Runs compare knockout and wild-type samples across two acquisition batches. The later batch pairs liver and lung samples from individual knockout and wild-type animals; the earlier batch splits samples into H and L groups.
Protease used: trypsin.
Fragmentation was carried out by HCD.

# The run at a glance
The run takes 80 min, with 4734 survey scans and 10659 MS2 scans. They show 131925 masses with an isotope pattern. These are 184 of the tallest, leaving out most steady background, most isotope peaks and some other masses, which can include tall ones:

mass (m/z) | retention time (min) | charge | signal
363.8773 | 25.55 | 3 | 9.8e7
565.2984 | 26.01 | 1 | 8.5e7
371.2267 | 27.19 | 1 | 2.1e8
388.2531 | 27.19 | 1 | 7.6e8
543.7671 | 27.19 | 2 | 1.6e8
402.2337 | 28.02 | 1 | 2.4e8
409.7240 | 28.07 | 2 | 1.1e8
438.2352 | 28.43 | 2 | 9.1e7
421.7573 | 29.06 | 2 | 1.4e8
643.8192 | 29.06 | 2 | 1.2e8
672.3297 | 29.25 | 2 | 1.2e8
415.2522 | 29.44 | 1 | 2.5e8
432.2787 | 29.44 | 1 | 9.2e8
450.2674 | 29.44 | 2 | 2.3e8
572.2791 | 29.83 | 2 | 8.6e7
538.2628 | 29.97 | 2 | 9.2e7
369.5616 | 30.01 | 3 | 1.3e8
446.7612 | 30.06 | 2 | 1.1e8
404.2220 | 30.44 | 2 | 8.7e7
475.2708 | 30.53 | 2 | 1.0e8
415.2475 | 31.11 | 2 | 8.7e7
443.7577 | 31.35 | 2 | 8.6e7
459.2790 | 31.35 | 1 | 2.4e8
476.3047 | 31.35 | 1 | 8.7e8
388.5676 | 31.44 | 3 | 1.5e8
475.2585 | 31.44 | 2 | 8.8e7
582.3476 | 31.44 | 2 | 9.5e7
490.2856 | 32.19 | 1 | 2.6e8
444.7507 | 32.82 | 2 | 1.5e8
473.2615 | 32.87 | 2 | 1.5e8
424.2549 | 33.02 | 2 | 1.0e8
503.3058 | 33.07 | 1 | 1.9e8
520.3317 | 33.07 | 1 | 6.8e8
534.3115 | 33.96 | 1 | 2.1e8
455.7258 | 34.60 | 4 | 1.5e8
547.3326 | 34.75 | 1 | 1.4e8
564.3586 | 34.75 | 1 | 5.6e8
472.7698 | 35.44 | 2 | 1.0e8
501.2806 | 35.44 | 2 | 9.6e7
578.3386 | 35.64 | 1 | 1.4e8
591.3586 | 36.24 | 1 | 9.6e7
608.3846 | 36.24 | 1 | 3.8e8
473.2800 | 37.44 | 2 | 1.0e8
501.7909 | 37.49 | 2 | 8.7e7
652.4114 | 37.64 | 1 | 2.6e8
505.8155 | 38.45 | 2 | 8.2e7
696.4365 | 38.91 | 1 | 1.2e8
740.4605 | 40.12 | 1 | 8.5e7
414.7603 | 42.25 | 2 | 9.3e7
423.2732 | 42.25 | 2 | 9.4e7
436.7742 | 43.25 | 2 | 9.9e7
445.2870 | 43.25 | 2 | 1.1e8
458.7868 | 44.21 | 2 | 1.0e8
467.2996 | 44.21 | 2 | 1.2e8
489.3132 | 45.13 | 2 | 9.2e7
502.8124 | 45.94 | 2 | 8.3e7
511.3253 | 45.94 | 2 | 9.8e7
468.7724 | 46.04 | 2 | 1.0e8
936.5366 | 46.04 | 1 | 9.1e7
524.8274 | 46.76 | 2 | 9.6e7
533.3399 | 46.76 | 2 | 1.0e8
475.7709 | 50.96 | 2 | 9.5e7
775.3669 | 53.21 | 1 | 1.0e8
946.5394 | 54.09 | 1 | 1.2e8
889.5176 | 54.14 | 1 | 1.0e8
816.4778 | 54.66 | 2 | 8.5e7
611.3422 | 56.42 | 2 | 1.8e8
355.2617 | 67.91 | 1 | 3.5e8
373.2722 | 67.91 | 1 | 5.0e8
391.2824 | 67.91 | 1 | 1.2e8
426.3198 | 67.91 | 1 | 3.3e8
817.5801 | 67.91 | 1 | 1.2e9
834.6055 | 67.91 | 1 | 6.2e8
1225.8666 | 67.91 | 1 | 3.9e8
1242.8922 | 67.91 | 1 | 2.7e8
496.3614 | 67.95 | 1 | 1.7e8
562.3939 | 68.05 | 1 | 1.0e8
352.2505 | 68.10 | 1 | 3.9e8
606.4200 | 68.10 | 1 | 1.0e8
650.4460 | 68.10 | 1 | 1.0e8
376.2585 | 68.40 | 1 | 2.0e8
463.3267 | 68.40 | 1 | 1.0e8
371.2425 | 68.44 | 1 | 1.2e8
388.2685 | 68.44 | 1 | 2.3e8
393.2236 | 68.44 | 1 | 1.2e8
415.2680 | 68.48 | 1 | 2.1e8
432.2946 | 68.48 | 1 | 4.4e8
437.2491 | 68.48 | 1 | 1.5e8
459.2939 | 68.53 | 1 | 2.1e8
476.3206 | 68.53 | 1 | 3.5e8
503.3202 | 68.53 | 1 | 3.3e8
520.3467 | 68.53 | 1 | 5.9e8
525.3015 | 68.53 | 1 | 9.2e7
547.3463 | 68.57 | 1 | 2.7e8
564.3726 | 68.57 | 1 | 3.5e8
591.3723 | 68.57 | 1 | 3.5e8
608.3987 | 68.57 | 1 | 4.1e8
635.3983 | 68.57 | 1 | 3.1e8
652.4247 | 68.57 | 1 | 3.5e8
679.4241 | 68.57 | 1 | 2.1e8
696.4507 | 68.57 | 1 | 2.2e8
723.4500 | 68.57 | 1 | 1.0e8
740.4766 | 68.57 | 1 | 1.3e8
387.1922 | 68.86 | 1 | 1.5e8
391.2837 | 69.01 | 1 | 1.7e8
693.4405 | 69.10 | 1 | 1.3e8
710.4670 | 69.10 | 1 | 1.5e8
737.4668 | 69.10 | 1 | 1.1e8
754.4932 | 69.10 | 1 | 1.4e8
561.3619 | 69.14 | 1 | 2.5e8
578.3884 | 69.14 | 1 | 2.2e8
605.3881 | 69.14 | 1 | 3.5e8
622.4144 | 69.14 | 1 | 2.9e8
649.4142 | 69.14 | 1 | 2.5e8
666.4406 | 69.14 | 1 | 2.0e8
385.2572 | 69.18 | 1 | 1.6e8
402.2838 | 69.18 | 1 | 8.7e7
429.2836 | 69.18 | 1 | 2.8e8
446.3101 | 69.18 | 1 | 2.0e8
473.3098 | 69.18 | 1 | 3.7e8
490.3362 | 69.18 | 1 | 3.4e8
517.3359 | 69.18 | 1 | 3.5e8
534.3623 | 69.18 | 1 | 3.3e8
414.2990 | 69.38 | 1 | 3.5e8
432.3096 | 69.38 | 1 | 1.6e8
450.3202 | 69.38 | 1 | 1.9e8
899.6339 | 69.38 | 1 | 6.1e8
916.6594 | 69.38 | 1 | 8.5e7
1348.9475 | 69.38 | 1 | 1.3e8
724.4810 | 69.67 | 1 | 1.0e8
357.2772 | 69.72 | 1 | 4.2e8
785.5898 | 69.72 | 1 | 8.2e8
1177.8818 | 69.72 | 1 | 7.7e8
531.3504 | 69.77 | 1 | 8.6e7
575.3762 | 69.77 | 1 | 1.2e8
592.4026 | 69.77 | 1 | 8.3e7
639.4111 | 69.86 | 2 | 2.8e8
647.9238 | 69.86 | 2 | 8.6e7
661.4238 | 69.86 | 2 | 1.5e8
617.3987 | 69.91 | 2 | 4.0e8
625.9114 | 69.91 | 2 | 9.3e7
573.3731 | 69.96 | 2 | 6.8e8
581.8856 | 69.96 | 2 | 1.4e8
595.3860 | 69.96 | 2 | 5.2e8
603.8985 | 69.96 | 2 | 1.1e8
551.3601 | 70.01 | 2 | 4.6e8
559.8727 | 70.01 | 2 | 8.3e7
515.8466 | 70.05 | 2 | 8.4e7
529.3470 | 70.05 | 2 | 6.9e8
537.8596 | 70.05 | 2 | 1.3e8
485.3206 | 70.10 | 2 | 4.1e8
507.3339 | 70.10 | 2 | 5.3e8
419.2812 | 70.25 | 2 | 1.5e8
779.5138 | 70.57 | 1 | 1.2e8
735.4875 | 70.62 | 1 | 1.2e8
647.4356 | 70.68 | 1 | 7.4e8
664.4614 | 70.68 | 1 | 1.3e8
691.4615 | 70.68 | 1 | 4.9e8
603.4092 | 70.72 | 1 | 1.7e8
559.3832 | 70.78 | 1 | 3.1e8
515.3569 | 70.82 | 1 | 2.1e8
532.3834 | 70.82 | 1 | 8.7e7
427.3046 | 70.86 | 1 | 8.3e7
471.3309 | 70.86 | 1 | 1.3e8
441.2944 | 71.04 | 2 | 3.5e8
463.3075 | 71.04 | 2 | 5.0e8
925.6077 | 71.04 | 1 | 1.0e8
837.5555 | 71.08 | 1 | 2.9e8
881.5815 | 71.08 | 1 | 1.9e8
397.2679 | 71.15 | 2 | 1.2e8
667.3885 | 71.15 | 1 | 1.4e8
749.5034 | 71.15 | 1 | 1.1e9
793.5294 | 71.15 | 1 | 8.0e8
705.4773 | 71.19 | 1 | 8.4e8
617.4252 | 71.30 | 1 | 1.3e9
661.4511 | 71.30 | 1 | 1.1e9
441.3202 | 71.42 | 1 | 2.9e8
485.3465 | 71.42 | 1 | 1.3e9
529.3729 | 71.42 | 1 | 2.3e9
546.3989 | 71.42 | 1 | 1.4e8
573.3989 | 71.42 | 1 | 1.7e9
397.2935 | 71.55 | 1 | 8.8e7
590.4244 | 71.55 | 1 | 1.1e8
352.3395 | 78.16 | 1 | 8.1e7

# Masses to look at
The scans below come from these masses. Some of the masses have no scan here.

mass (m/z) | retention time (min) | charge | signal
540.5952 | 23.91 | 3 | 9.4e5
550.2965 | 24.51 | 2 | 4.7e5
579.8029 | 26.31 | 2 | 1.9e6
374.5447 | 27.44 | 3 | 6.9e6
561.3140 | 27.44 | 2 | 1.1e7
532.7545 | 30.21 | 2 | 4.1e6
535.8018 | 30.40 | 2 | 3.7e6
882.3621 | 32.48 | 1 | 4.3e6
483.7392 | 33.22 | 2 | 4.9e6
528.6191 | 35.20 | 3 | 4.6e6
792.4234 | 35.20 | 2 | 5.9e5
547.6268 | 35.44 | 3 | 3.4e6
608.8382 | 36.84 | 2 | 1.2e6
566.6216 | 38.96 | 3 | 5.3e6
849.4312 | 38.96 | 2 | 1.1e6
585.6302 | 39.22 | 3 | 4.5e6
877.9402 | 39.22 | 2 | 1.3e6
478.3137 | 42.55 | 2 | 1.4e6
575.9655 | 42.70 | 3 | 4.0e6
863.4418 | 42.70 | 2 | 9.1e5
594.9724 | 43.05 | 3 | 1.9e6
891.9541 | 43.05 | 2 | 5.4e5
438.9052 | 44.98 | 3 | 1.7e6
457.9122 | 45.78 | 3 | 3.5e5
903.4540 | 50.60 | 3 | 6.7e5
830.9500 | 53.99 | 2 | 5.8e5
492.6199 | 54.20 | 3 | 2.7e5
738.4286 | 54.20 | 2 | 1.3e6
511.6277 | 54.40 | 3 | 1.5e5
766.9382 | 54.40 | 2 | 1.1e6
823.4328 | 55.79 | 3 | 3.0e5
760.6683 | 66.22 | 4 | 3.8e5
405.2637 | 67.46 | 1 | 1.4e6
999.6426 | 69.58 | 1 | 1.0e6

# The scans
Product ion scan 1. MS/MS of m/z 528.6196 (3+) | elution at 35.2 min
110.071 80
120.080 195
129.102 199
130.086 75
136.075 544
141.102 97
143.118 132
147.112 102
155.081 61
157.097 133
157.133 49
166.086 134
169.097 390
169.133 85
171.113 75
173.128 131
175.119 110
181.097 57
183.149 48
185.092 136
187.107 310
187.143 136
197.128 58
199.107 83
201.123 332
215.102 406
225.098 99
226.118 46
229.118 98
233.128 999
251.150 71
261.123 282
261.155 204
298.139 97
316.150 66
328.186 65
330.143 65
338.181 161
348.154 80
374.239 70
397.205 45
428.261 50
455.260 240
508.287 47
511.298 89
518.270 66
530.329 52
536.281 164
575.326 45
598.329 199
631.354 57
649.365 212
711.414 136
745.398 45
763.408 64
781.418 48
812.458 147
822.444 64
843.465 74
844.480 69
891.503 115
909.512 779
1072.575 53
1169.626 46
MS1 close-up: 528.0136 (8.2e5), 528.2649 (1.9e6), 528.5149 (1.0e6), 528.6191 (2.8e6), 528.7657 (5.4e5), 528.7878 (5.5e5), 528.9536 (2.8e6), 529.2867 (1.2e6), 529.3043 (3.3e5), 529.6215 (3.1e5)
Candidate sequences:
#1 VDLSPYPTISHINK 99%
Fragment annotation:
147.11,y1 +K
261.16,y2 +N
374.24,y3 +I
511.30,y4 +H
598.33,y5 +S
711.41,y6 +I
812.46,y7 +T
909.51,y8 +P
455.26,y8++
1072.58,y9 +Y
1169.63,y10 +P
215.10,b2 +VD
328.19,b3 +L
129.10,y1-H2O
130.09,y1-NH3
891.50,y8-H2O
397.21,b4-H2O
187.11,a2
298.14,int. DLS-H2O
316.15,int. DLS
330.14,int. SPY-H2O
338.18,int. ISH
348.15,int. SPY
536.28,int. PTISH
649.37,int. PTISHI
110.07,immonium H
136.08,immonium Y

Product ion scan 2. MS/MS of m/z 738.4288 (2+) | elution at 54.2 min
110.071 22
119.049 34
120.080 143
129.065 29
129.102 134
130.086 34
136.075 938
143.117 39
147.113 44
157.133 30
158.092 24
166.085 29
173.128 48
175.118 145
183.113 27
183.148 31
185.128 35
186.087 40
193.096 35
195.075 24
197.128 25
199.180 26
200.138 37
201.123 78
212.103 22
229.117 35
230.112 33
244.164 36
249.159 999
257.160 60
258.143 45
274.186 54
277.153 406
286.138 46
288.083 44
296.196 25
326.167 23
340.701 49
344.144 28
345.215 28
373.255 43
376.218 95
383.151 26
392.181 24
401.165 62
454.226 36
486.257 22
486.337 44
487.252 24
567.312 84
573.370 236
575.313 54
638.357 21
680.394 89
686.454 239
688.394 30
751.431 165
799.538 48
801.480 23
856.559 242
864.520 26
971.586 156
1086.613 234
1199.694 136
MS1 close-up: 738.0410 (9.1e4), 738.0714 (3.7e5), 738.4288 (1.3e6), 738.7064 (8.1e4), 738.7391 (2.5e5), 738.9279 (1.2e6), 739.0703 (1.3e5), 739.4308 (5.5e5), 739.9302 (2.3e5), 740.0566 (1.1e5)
Candidate sequences:
#1 IYIDDGLISLVVR 99%
Fragment annotation:
175.12,y1 +R
274.19,y2 +V
373.26,y3 +V
486.34,y4 +L
573.37,y5 +S
686.45,y6 +I
799.54,y7 +L
856.56,y8 +G
971.59,y9 +D
1086.61,y10 +D
1199.69,y11 +I
277.15,b2 +IY
158.09,y1-NH3
257.16,y2-NH3
487.25,b4-H2O
249.16,a2
173.13,int. IS-CO
183.11,int. IS-H2O
201.12,int. IS
229.12,int. ID
286.14,int. DGL
288.08,int. DDG
344.14,int. IDD
392.18,int. YID
401.17,int. IDDG
136.08,immonium Y

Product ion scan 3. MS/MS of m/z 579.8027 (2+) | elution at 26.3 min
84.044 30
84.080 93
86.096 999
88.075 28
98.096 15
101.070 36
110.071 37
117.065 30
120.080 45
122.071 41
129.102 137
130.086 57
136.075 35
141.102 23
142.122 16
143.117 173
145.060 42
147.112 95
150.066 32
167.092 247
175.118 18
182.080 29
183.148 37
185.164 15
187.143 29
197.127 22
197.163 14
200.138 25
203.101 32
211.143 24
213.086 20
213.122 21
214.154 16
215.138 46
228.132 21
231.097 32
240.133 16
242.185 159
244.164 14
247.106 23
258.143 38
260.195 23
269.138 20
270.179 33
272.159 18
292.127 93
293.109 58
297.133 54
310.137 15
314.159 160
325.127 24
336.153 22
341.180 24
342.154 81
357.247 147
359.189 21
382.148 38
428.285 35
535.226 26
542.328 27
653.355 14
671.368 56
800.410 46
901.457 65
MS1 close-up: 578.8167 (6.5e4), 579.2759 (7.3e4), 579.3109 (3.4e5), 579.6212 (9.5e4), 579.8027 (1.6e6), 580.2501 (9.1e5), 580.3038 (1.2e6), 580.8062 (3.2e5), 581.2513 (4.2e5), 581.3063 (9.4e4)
Candidate sequences:
#1 SGITEENAPLK 99%
Fragment annotation:
147.11,y1 +K
260.20,y2 +L
357.25,y3 +P
428.29,y4 +A
542.33,y5 +N
671.37,y6 +E
800.41,y7 +E
901.46,y8 +T
145.06,b2 +SG
258.14,b3 +I
359.19,b4 +T
129.10,y1-H2O
130.09,y1-NH3
242.19,y2-H2O
653.36,y6-H2O
240.13,b3-H2O
341.18,b4-H2O
117.07,a2
183.15,int. PL-CO
187.14,int. IT-CO
197.13,int. IT-H2O
203.10,int. TE-CO
211.14,int. PL
213.09,int. TE-H2O
215.14,int. IT
231.10,int. TE
272.16,int. GIT
84.04,immonium E-H2O
84.08,immonium K-NH3
86.10,immonium L/I

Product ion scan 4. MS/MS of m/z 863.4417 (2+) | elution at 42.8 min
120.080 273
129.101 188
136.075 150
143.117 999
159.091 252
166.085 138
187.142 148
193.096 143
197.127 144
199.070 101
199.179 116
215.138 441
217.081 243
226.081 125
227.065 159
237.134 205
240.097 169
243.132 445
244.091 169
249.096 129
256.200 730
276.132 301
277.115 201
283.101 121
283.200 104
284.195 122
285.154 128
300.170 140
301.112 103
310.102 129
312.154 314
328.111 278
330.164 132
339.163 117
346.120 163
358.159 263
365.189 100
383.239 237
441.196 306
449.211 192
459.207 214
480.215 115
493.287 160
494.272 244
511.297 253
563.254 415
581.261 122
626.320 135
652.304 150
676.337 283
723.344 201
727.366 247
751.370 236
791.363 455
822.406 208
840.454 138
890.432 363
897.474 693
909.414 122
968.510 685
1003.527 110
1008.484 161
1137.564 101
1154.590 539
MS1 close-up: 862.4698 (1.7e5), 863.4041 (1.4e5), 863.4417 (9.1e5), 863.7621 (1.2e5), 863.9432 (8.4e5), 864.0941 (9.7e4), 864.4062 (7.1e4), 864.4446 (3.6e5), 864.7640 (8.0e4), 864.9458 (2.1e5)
Candidate sequences:
#1 LEDTLWAGLTDQHVK 99%
Fragment annotation:
383.24,y3 +HVK
511.30,y4 +Q
626.32,y5 +D
727.37,y6 +T
840.45,y7 +L
897.47,y8 +G
968.51,y9 +A
1154.59,y10 +W
243.13,b2 +LE
358.16,b3 +D
459.21,b4 +T
129.10,y1-H2O
493.29,y4-H2O
494.27,y4-NH3
1137.56,y10-NH3
441.20,b4-H2O
215.14,a2
330.16,a3
328.11,int. EDT-H2O
346.12,int. EDT
365.19,int. QHV
480.22,int. DQHV
159.09,immonium W

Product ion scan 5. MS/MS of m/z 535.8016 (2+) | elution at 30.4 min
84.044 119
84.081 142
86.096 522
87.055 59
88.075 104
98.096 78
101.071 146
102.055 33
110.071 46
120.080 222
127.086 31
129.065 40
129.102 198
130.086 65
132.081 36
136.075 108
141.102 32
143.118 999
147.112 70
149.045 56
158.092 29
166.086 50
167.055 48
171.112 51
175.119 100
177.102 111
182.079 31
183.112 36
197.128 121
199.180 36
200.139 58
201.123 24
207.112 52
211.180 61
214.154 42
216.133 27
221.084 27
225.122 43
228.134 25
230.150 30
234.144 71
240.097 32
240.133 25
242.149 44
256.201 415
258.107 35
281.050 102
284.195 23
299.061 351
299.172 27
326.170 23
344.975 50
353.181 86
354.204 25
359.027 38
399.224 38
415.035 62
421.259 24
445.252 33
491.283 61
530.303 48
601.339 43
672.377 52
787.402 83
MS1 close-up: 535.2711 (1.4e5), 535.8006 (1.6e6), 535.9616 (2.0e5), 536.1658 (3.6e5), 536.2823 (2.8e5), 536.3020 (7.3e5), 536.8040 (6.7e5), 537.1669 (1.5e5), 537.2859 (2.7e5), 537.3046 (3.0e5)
Candidate sequences:
#1 [Carbamidomethyl]-LLDAAGANLR 75%
#2 other 25%
Fragment annotation:
175.12,y1 +R
530.30,y5
601.34,y6 +A
672.38,y7 +A
787.40,y8 +D
171.11,b1 +[Carbamidomethyl]-L
284.20,b2 +L
399.22,b3 +D
158.09,y1-NH3
143.12,a1
256.20,a2
101.07,int. AG-CO
129.07,int. AG
200.14,int. NL-CO
228.13,int. NL
258.11,int. DAA
299.17,int. ANL
86.10,immonium L/I
87.06,immonium N

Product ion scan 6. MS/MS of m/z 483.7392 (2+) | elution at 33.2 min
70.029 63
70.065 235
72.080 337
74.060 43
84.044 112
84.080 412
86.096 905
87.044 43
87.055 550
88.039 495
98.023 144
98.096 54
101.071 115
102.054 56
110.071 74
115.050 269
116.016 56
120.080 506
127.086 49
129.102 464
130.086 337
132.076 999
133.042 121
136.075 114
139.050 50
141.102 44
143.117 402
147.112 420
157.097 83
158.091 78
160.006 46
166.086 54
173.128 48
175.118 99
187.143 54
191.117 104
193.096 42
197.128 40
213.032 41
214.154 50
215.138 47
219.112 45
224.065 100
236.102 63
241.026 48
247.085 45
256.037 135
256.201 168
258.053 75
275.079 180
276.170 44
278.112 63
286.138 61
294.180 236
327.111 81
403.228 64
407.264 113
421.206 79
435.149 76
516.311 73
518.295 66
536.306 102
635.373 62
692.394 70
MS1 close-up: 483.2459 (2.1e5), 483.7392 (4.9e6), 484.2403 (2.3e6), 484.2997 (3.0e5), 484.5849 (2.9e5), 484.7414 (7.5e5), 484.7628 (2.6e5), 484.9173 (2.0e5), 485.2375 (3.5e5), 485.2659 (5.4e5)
Candidate sequences:
#1 NC[Carbamidomethyl]GVELFK 99%
Fragment annotation:
147.11,y1 +K
294.18,y2 +F
407.26,y3 +L
536.31,y4 +E
635.37,y5 +V
692.39,y6 +G
275.08,b2 +NC[Carbamidomethyl]
129.10,y1-H2O
130.09,y1-NH3
276.17,y2-H2O
518.30,y4-H2O
258.05,b2-NH3
87.06,a1
247.09,a2
286.14,int. GVE
72.08,immonium V
84.04,immonium E-H2O
84.08,immonium K-NH3
86.10,immonium L/I
102.05,immonium E
120.08,immonium F
133.04,immonium C(cam)

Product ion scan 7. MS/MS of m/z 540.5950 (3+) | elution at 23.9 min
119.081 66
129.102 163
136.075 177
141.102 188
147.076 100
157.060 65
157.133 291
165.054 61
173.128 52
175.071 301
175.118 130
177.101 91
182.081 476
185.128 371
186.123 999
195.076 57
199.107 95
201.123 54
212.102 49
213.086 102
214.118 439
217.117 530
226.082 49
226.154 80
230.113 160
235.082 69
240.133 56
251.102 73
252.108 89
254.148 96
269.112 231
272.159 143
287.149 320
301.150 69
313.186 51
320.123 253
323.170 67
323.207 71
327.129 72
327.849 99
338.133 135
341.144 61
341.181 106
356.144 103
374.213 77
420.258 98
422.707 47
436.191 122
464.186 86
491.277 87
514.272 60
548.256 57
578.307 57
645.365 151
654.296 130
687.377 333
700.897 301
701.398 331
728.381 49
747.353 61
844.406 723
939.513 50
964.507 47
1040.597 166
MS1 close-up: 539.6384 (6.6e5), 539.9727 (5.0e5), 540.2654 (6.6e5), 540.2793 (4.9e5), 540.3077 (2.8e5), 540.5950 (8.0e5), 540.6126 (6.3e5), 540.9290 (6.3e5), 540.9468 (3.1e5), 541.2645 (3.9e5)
Candidate sequences:
#1 [Carbamidomethyl]-GVVPDNHPNC[Carbamidomethyl]VGAAR 65%
#2 other 35%
Fragment annotation:
175.12,y1 +R
374.21,y4 +GAA
747.35,y7 +NC[Carbamidomethyl]V
844.41,y8 +P
422.71,y8++
548.26,y10++ +NH
654.30,y12++ +PD
214.12,b2 +[Carbamidomethyl]-GV
313.19,b3 +V
186.12,a2
327.13,int. PDN
464.19,int. PDNH

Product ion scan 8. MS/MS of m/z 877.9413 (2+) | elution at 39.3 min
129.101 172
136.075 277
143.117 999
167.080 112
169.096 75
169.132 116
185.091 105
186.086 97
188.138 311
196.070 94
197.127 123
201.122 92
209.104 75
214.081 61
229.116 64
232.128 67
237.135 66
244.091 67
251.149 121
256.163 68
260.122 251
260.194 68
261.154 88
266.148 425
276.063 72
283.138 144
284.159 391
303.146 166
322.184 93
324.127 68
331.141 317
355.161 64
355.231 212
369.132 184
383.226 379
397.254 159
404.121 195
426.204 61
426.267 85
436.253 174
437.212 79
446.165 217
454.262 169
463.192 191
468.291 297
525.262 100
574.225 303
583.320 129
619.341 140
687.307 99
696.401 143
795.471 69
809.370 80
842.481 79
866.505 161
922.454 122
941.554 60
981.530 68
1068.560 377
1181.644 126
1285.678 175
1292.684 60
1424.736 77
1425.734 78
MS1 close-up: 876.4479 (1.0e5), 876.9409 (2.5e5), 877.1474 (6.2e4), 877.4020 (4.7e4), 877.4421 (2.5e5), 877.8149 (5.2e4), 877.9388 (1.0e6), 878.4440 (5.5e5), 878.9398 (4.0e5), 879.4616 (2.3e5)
Candidate sequences:
#1 [Carbamidomethyl]-IC[Carbamidomethyl]DQISDAVLDAHLK 85%
#2 other 15%
Fragment annotation:
260.19,y2 +LK
397.25,y3 +H
468.29,y4 +A
583.32,y5 +D
696.40,y6 +L
795.47,y7 +V
866.51,y8 +A
981.53,y9 +D
1068.56,y10 +S
1181.64,y11 +I
1424.74,y13 +DQ
331.14,b2 +[Carbamidomethyl]-IC[Carbamidomethyl]
446.17,b3 +D
574.23,b4 +Q
687.31,b5 +I
129.10,y1-H2O
1292.68,y12-NH3
143.12,a1
303.15,a2
322.18,int. AHL
324.13,int. DAH
404.12,int. C[Carbamidomethyl]DQ
437.21,int. LDAH
1425.73,y13 isotope

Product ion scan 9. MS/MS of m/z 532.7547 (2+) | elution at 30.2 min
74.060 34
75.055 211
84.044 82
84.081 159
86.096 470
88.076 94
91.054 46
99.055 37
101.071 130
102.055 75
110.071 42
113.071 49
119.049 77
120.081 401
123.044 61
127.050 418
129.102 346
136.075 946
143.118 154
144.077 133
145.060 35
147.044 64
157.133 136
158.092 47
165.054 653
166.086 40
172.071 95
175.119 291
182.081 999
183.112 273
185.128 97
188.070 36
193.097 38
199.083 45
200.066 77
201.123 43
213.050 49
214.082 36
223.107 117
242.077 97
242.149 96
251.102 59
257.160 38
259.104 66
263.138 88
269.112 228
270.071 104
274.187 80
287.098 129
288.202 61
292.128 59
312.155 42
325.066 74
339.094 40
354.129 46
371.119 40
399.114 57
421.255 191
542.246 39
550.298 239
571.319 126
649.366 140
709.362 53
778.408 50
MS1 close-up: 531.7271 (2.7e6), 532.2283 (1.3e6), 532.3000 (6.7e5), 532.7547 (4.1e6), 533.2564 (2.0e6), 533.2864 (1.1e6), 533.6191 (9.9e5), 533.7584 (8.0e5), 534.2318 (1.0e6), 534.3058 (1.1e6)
Candidate sequences:
#1 [Carbamidomethyl]-NDEVEFVR 80%
#2 other 20%
Fragment annotation:
175.12,y1 +R
274.19,y2 +V
421.26,y3 +F
550.30,y4 +E
649.37,y5 +V
778.41,y6 +E
172.07,b1 +[Carbamidomethyl]-N
287.10,b2 +D
158.09,y1-NH3
257.16,y2-NH3
270.07,b2-NH3
399.11,b3-NH3
144.08,a1
259.10,a2
84.04,immonium E-H2O
102.06,immonium E
120.08,immonium F

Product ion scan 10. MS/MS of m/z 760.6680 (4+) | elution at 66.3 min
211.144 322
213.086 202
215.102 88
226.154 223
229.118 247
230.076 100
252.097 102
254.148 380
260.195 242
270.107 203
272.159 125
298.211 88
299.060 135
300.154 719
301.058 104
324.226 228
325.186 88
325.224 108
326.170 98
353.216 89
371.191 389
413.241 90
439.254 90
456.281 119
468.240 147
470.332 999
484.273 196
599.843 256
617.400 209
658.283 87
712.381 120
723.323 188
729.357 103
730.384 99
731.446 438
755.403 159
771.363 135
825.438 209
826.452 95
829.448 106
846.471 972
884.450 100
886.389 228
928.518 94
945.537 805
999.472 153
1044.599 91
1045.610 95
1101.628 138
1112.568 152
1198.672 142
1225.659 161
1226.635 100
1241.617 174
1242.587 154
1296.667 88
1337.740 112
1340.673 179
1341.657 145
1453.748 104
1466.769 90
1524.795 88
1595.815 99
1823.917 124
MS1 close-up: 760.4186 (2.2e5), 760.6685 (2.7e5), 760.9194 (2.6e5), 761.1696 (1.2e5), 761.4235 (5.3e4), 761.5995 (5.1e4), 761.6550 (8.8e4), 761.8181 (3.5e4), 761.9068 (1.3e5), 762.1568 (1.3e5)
Candidate sequences: no confident match

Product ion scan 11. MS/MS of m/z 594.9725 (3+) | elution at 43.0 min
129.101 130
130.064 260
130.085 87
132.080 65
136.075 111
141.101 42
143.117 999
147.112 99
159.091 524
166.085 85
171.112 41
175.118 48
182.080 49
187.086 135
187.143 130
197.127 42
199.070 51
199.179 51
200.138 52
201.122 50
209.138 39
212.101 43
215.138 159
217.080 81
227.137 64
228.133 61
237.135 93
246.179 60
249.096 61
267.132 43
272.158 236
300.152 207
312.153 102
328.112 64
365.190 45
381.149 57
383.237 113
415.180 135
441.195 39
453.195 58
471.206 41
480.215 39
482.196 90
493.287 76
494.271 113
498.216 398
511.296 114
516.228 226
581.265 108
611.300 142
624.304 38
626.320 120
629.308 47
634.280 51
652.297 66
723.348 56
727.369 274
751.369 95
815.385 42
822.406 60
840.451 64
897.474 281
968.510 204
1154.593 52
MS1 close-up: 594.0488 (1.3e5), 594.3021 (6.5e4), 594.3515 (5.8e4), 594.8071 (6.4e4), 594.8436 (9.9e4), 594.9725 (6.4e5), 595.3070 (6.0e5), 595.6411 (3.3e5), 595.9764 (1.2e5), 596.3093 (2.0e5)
Against scan 4, the neutral mass is about 57.03 Da heavier. The peaks in common include that scan's y3, y4, y5, y6, y7, y8, y9 and y10. Shifted by that mass: that scan's b2 to 300.15, b3 to 415.18, b4 to 516.23.
Candidate sequences:
#1 [Carbamidomethyl]-LEDTLWAGLTDQHVK 90%
Fragment annotation:
147.11,y1 +K
246.18,y2 +V
383.24,y3 +H
511.30,y4 +Q
626.32,y5 +D
727.37,y6 +T
840.45,y7 +L
897.47,y8 +G
968.51,y9 +A
1154.59,y10 +W
171.11,b1 +[Carbamidomethyl]-L
300.15,b2 +E
415.18,b3 +D
516.23,b4 +T
629.31,b5 +L
815.39,b6 +W
129.10,y1-H2O
130.09,y1-NH3
493.29,y4-H2O
494.27,y4-NH3
498.22,b4-H2O
611.30,b5-H2O
143.12,a1
272.16,a2
187.14,int. TL-CO
197.13,int. TL-H2O
199.07,int. DT-H2O
209.14,int. HV-CO
215.14,int. TL
217.08,int. DT
237.14,int. HV
365.19,int. QHV
381.15,int. DQH
480.22,int. DQHV
482.20,int. TDQH
159.09,immonium W

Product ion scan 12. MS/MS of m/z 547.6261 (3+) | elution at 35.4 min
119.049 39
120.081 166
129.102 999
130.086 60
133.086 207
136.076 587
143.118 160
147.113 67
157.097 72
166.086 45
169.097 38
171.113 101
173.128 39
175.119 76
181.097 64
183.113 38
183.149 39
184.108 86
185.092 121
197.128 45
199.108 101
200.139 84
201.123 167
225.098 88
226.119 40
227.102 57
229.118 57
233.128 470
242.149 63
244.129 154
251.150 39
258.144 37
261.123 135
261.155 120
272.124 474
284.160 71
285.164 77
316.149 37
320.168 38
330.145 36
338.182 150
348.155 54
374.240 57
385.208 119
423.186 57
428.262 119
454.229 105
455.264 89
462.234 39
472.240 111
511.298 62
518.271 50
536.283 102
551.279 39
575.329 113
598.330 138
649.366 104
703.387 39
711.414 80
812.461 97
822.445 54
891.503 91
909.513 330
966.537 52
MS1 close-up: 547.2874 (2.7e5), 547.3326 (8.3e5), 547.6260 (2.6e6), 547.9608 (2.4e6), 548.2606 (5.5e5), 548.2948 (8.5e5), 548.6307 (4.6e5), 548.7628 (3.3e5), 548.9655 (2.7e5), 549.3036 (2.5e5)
Compared with scan 1, this peptide measures about 57.02 Da heavier. Shared peaks include that scan's y2, y3, y4, y5, y6, y7, y8 and y8++. Shifted by that mass: scan 1's b2 to 272.12, b3 to 385.21.
Candidate sequences:
#1 [Carbamidomethyl]-VDLSPYPTISHINK 85%
#2 other 15%
Fragment annotation:
147.11,y1 +K
261.16,y2 +N
374.24,y3 +I
511.30,y4 +H
598.33,y5 +S
711.41,y6 +I
812.46,y7 +T
909.51,y8 +P
455.26,y8++
157.10,b1 +[Carbamidomethyl]-V
272.12,b2 +D
385.21,b3 +L
472.24,b4 +S
130.09,y1-NH3
891.50,y8-H2O
454.23,b4-H2O
551.28,b5-H2O
129.10,a1
244.13,a2
171.11,int. PT-CO
173.13,int. LS-CO
181.10,int. PT-H2O
183.11,int. LS-H2O
185.09,int. SP
199.11,int. PT
201.12,int. LS
225.10,int. SH
229.12,int. DL
233.13,int. PY-CO
251.15,int. HI
261.12,int. PY
316.15,int. DLS
330.15,int. SPY-H2O
338.18,int. ISH
348.16,int. SPY
536.28,int. PTISH
649.37,int. PTISHI
136.08,immonium Y

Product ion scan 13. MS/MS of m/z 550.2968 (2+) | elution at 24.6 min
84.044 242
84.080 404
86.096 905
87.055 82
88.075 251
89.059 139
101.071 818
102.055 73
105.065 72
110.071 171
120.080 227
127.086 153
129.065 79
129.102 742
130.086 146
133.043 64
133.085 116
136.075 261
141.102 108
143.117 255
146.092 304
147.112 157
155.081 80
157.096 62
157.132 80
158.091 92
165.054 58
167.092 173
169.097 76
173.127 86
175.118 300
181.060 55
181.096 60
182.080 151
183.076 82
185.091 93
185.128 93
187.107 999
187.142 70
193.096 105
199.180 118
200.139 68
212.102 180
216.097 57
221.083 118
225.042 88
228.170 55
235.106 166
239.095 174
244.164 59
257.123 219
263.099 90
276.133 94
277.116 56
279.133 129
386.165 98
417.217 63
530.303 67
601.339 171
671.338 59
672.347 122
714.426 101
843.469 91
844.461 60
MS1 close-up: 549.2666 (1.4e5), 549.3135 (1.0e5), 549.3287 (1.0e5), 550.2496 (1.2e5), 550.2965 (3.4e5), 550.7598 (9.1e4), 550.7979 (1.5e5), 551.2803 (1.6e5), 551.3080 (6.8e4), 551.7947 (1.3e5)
Candidate sequences:
#1 [Carbamidomethyl]-AQEIALQNR 75%
#2 other 25%
Fragment annotation:
175.12,y1 +R
417.22,y3 +QN
530.30,y4 +L
601.34,y5 +A
714.43,y6 +I
843.47,y7 +E
129.07,b1 +[Carbamidomethyl]-A
257.12,b2 +Q
386.17,b3 +E
158.09,y1-NH3
101.07,a1
84.04,immonium E-H2O
86.10,immonium L/I
87.06,immonium N
102.06,immonium E

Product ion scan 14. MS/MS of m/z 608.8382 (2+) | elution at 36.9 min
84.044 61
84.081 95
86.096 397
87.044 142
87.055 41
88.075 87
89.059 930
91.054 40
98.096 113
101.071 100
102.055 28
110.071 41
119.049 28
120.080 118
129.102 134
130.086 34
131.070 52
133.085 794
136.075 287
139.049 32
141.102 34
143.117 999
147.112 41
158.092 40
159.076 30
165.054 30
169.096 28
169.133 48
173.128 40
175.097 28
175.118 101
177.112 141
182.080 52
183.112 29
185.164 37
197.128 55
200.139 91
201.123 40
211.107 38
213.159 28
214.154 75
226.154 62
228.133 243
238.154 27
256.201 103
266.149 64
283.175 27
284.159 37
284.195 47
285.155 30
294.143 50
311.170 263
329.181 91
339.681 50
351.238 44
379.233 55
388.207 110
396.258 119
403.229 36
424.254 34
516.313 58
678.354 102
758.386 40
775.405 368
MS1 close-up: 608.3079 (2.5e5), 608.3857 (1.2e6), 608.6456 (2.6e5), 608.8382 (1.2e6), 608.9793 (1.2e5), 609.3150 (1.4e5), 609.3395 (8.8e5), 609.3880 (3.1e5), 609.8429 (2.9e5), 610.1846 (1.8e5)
Candidate sequences:
#1 [Carbamidomethyl]-LGTLPPAFSTR 60%
#2 other 40%
Fragment annotation:
175.12,y1 +R
678.35,y6
339.68,y6++
775.41,y7 +P
388.21,y7++
228.13,b2 +[Carbamidomethyl]-LG
329.18,b3 +T
158.09,y1-NH3
758.39,y7-NH3
311.17,b3-H2O
424.25,b4-H2O
143.12,a1
200.14,a2
266.15,int. PPA
379.23,int. LPPA
86.10,immonium L/I
120.08,immonium F

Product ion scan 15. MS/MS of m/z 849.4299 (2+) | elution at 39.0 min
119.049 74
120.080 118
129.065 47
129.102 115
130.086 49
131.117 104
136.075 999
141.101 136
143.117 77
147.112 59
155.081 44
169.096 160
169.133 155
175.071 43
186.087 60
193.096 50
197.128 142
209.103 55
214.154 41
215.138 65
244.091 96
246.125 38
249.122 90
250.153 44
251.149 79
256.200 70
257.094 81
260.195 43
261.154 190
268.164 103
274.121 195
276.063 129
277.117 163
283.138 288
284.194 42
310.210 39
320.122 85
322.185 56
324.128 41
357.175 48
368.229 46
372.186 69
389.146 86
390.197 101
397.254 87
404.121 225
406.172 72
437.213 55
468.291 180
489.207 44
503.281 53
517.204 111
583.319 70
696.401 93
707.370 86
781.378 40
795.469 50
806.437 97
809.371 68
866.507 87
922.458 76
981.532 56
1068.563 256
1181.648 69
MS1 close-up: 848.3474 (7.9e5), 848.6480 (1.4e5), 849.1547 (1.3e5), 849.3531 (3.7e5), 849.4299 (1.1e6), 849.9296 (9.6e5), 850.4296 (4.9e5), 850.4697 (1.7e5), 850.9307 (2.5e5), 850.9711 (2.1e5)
Compared with scan 8, the neutral mass is about 57.02 Da lighter. Shared peaks include that scan's y4, y5, y6, y7, y8, y9, y10 and y11. Moved by the same mass: that scan's b2 to 274.12, b3 to 389.15, b4 to 517.20.
Candidate sequences:
#1 IC[Carbamidomethyl]DQISDAVLDAHLK 99%
Fragment annotation:
147.11,y1 +K
260.20,y2 +L
397.25,y3 +H
468.29,y4 +A
583.32,y5 +D
696.40,y6 +L
795.47,y7 +V
866.51,y8 +A
981.53,y9 +D
1068.56,y10 +S
1181.65,y11 +I
274.12,b2 +IC[Carbamidomethyl]
389.15,b3 +D
517.20,b4 +Q
129.10,y1-H2O
130.09,y1-NH3
246.13,a2
489.21,a4
284.19,int. AVL
322.19,int. AHL
324.13,int. DAH
357.18,int. DQI
404.12,int. C[Carbamidomethyl]DQ
437.21,int. LDAH

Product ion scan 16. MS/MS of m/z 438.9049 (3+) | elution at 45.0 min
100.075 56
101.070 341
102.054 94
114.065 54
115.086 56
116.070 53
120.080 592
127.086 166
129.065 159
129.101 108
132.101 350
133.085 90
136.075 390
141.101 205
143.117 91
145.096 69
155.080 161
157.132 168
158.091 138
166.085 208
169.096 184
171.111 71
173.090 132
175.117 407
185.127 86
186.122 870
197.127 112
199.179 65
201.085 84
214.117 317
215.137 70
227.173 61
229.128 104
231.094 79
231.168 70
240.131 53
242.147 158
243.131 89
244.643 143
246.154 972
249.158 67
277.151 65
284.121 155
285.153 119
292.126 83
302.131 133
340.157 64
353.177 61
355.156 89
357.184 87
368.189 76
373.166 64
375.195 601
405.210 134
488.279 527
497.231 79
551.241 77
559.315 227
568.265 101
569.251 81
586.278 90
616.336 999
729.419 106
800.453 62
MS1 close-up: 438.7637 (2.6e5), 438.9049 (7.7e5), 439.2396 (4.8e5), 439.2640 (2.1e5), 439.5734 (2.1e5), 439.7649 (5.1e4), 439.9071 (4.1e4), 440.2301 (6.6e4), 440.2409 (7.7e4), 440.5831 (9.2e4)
Candidate sequences:
#1 NVATEALGALEAR 99%
Fragment annotation:
175.12,y1 +R
246.15,y2 +A
375.20,y3 +E
488.28,y4 +L
244.64,y4++
559.32,y5 +A
616.34,y6 +G
729.42,y7 +L
800.45,y8 +A
214.12,b2 +NV
285.15,b3 +A
586.28,b6 +TEA
158.09,y1-NH3
229.13,y2-NH3
357.18,y3-H2O
368.19,b4-H2O
497.23,b5-H2O
568.27,b6-H2O
569.25,b6-NH3
186.12,a2
101.07,int. GA-CO
129.07,int. GA
143.12,int. VA-CO
145.10,int. AT-CO
155.08,int. AT-H2O
157.13,int. AL-CO
171.11,int. VA
173.09,int. AT
185.13,int. AL
201.09,int. EA
215.14,int. LE-CO
231.09,int. TE
242.15,int. ALG
243.13,int. LE
284.12,int. ATE-H2O
302.13,int. ATE
373.17,int. ATEA
102.05,immonium E

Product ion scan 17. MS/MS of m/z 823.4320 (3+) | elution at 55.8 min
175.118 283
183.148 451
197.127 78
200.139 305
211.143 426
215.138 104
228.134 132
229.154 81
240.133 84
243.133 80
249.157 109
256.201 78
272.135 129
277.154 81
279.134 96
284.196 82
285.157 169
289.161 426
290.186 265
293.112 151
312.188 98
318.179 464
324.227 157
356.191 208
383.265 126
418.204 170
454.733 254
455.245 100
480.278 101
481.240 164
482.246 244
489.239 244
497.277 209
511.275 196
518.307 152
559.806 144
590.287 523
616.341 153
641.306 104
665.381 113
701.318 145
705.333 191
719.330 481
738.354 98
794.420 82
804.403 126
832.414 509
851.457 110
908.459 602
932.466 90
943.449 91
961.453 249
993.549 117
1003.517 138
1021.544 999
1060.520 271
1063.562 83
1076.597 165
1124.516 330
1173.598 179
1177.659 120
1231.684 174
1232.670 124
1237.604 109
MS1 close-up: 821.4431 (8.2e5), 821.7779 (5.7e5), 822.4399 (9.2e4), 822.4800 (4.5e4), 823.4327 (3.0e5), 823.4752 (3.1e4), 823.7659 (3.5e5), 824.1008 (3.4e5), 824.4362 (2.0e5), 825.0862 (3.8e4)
Candidate sequences: not identified

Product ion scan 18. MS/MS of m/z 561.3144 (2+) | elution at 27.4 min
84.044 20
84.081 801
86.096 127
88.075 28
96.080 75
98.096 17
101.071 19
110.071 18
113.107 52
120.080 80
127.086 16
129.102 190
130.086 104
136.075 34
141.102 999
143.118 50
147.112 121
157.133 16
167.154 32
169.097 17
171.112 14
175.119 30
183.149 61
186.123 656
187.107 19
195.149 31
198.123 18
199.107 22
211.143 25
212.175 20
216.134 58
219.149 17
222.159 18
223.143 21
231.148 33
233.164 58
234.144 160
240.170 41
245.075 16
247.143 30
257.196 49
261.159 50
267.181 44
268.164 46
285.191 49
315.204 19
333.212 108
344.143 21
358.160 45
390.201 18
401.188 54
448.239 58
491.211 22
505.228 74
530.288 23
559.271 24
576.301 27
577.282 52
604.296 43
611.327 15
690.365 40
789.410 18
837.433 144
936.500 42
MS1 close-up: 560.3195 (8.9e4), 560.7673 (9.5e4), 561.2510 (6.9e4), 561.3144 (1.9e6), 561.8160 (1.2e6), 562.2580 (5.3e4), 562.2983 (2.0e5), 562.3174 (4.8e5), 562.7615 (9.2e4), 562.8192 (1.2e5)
Candidate sequences:
#1 [Carbamidomethyl]-KVFIEDVSK 85%
#2 other 15%
Fragment annotation:
147.11,y1 +K
234.14,y2 +S
333.21,y3 +V
448.24,y4 +D
577.28,y5 +E
690.37,y6 +I
837.43,y7 +F
936.50,y8 +V
186.12,b1 +[Carbamidomethyl]-K
285.19,b2 +V
789.41,b6
129.10,y1-H2O
130.09,y1-NH3
216.13,y2-H2O
315.20,y3-H2O
559.27,y5-H2O
267.18,b2-H2O
268.16,b2-NH3
257.20,a2
344.14,int. EDV
358.16,int. IED
390.20,int. FIE
505.23,int. FIED
84.04,immonium E-H2O
84.08,immonium K-NH3
86.10,immonium L/I
120.08,immonium F

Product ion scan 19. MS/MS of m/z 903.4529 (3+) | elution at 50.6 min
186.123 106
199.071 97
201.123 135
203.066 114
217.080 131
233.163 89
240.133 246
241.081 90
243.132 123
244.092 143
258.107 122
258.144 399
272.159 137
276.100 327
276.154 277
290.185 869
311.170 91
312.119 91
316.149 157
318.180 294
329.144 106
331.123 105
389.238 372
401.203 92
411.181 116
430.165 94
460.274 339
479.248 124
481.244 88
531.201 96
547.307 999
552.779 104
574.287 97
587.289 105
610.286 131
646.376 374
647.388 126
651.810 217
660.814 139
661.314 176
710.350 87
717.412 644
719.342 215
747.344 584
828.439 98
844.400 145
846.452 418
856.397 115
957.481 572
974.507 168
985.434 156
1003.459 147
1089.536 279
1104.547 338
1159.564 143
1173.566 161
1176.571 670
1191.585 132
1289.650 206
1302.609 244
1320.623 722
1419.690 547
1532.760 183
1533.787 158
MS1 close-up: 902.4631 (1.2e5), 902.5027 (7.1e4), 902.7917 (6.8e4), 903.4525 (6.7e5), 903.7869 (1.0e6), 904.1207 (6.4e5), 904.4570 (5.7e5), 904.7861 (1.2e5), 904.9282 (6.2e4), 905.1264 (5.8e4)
Candidate sequences:
#1 [Carbamidomethyl]-LFYEHPIFSEVISDQEAVSALEK 65%
#2 other 35%
Fragment annotation:
276.15,y2 +EK
389.24,y3 +L
460.27,y4 +A
547.31,y5 +S
646.38,y6 +V
717.41,y7 +A
846.45,y8 +E
974.51,y9 +Q
1089.54,y10 +D
1176.57,y11 +S
1289.65,y12 +I
318.18,b2 +[Carbamidomethyl]-LF
481.24,b3 +Y
610.29,b4 +E
747.34,b5 +H
844.40,b6 +P
957.48,b7 +I
479.25,b7++
1104.55,b8 +F
552.78,b8++
1191.59,b9 +S
1320.62,b10 +E
660.81,b10++
1419.69,b11 +V
710.35,b11++
1532.76,b12 +I
258.14,y2-H2O
828.44,y8-H2O
1173.57,b9-H2O
587.29,b9-H2O++
1302.61,b10-H2O
651.81,b10-H2O++
290.19,a2
199.07,int. SE-H2O
201.12,int. IS
203.07,int. SD
217.08,int. SE
243.13,int. LE
244.09,int. DQ
258.11,int. QE
272.16,int. SAL
316.15,int. SEV
329.14,int. QEA
331.12,int. SDQ
401.20,int. SALE
574.29,int. PIFSE
661.31,b10++ isotope

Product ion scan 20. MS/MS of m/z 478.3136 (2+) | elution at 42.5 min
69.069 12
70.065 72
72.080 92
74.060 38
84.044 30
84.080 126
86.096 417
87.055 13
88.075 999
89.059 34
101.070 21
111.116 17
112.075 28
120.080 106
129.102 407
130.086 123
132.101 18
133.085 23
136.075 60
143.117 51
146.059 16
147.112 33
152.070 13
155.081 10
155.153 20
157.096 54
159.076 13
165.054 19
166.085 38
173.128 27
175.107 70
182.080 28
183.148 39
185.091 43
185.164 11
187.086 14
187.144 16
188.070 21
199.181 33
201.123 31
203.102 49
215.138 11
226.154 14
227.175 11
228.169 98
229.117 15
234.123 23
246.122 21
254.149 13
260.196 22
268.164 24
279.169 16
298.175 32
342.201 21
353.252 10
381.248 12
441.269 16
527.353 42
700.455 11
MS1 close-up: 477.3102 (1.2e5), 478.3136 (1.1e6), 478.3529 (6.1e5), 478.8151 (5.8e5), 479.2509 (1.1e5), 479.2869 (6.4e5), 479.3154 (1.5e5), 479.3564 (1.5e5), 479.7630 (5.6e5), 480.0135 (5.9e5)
Candidate sequences:
#1 [Carbamidomethyl]-VVDLLVIK 35%
#2 other 65%
Fragment annotation:
147.11,y1 +K
260.20,y2 +I
700.46,y6
157.10,b1 +[Carbamidomethyl]-V
130.09,y1-NH3
129.10,a1
228.17,a2
342.20,int. DLL
441.27,int. VDLL
72.08,immonium V
84.08,immonium K-NH3
86.10,immonium L/I

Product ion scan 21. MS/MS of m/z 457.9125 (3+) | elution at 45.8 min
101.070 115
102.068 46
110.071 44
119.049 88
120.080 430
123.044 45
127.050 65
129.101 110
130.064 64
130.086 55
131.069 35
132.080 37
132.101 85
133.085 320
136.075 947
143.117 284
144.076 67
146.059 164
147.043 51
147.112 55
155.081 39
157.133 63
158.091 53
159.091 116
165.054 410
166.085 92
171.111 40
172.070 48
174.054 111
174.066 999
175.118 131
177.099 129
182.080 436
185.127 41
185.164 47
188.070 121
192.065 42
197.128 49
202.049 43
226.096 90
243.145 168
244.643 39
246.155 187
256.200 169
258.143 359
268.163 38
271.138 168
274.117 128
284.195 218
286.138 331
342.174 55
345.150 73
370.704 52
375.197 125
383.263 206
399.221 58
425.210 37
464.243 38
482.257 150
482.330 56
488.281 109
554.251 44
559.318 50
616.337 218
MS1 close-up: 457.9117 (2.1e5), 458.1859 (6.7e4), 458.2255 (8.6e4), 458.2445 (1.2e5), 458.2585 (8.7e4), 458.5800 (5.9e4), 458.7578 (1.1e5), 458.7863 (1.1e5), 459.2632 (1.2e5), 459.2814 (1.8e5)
Compared with scan 16, the neutral mass is about 57.02 Da heavier. The peaks in common include that scan's y1, y2, y3, y4, y4++, y5 and y6. Moved by the same mass: that scan's b2 to 271.14, b3 to 342.17.
Candidate sequences:
#1 [Carbamidomethyl]-NVATEALGALEAR 85%
#2 other 15%
Fragment annotation:
175.12,y1 +R
246.16,y2 +A
375.20,y3 +E
488.28,y4 +L
244.64,y4++
559.32,y5 +A
616.34,y6 +G
172.07,b1 +[Carbamidomethyl]-N
271.14,b2 +V
342.17,b3 +A
158.09,y1-NH3
425.21,b4-H2O
554.25,b5-H2O
144.08,a1
243.15,a2

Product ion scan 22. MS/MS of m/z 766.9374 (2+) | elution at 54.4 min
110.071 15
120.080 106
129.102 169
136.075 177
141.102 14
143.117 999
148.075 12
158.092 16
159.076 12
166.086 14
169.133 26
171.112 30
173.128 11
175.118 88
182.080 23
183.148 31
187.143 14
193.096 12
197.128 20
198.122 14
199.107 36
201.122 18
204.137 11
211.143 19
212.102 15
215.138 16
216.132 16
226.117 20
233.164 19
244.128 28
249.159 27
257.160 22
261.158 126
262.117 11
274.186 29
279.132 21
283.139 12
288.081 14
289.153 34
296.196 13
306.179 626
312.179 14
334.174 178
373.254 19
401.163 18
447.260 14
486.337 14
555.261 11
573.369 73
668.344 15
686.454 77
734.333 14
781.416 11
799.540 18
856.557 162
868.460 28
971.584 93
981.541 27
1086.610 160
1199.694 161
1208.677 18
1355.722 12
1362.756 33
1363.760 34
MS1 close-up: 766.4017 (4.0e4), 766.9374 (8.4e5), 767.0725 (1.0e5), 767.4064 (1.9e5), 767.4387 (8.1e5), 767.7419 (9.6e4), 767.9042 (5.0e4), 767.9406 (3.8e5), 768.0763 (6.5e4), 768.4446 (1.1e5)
Compared with scan 2, this peptide measures about 57.02 Da heavier. Recurring here: scan 2's y4, y5, y6, y7, y8, y9, y10 and y11. Moved by the same mass: scan 2's b2 to 334.17.
Candidate sequences:
#1 [Carbamidomethyl]-IYIDDGLISLVVR 85%
#2 other 15%
Fragment annotation:
175.12,y1 +R
274.19,y2 +V
373.25,y3 +V
486.34,y4 +L
573.37,y5 +S
686.45,y6 +I
799.54,y7 +L
856.56,y8 +G
971.58,y9 +D
1086.61,y10 +D
1199.69,y11 +I
1362.76,y12 +Y
171.11,b1 +[Carbamidomethyl]-I
334.17,b2 +Y
447.26,b3 +I
734.33,b6 +DDG
158.09,y1-NH3
257.16,y2-NH3
143.12,a1
306.18,a2
173.13,int. IS-CO
201.12,int. IS
288.08,int. DDG
401.16,int. IDDG
136.08,immonium Y
1363.76,y12 isotope

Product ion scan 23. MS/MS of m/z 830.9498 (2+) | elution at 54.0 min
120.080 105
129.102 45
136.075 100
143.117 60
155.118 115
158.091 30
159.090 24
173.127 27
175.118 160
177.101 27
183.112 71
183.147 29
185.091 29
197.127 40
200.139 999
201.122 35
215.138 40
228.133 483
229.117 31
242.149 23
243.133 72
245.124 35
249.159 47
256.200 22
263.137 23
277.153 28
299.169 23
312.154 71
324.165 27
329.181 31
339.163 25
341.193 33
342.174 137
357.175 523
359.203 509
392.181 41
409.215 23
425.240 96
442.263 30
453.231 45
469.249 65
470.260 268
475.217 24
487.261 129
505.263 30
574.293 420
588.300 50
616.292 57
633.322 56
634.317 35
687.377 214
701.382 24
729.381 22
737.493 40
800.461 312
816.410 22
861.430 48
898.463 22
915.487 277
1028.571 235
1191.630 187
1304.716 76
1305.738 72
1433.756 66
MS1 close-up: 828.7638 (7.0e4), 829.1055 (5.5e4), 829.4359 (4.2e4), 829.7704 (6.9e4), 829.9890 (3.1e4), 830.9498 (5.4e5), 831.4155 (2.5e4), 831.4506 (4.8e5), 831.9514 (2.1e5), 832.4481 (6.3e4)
Candidate sequences:
#1 [Carbamidomethyl]-GLELYLDLLSQPSR 60%
#2 other 40%
Fragment annotation:
175.12,y1 +R
359.20,y3 +PS
487.26,y4 +Q
574.29,y5 +S
687.38,y6 +L
800.46,y7 +L
915.49,y8 +D
1028.57,y9 +L
1191.63,y10 +Y
1304.72,y11 +L
1433.76,y12 +E
228.13,b2 +[Carbamidomethyl]-GL
357.18,b3 +E
470.26,b4 +L
633.32,b5 +Y
861.43,b7 +LD
158.09,y1-NH3
245.12,y2-NH3
341.19,y3-H2O
342.17,y3-NH3
469.25,y4-H2O
898.46,y8-NH3
339.16,b3-H2O
200.14,a2
329.18,a3
442.26,a4
173.13,int. LS-CO
183.11,int. LS-H2O
185.09,int. PS
201.12,int. LS
215.14,int. LE-CO
229.12,int. LD
243.13,int. LE
249.16,int. LY-CO
277.15,int. LY
392.18,int. YLD
505.26,int. LYLD
136.08,immonium Y

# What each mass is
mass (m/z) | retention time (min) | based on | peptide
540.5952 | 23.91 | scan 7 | [Carbamidomethyl]-GVVPDNHPNC[Carbamidomethyl]VGAAR (uncertain)
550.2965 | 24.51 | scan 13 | [Carbamidomethyl]-AQEIALQNR (uncertain)
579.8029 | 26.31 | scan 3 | SGITEENAPLK
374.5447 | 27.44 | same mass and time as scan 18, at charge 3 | [Carbamidomethyl]-KVFIEDVSK
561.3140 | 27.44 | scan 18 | [Carbamidomethyl]-KVFIEDVSK
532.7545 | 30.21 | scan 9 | [Carbamidomethyl]-NDEVEFVR (uncertain)
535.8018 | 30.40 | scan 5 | [Carbamidomethyl]-LLDAAGANLR (uncertain)
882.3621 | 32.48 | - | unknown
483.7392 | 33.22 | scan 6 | NC[Carbamidomethyl]GVELFK
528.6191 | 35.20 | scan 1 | VDLSPYPTISHINK
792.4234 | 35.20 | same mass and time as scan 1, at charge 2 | VDLSPYPTISHINK
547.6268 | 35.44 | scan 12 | [Carbamidomethyl]-VDLSPYPTISHINK
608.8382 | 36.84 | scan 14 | [Carbamidomethyl]-LGTLPPAFSTR (uncertain)
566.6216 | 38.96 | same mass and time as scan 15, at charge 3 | IC[Carbamidomethyl]DQISDAVLDAHLK
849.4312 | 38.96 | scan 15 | IC[Carbamidomethyl]DQISDAVLDAHLK
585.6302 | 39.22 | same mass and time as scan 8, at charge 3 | [Carbamidomethyl]-IC[Carbamidomethyl]DQISDAVLDAHLK
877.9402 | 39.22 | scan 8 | [Carbamidomethyl]-IC[Carbamidomethyl]DQISDAVLDAHLK
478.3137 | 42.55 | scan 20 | [Carbamidomethyl]-VVDLLVIK (only a guess)
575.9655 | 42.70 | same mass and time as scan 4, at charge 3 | LEDTLWAGLTDQHVK
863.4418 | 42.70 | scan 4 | LEDTLWAGLTDQHVK
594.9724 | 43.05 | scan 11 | [Carbamidomethyl]-LEDTLWAGLTDQHVK
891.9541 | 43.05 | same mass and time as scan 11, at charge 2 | [Carbamidomethyl]-LEDTLWAGLTDQHVK
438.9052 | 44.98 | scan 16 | NVATEALGALEAR
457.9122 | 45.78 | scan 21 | [Carbamidomethyl]-NVATEALGALEAR
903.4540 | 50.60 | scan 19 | [Carbamidomethyl]-LFYEHPIFSEVISDQEAVSALEK (uncertain)
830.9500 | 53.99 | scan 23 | [Carbamidomethyl]-GLELYLDLLSQPSR (uncertain)
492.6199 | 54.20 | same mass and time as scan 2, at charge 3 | IYIDDGLISLVVR
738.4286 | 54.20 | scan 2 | IYIDDGLISLVVR
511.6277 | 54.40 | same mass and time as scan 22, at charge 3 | [Carbamidomethyl]-IYIDDGLISLVVR
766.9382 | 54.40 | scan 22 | [Carbamidomethyl]-IYIDDGLISLVVR
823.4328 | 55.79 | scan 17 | unknown
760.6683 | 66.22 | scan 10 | unknown
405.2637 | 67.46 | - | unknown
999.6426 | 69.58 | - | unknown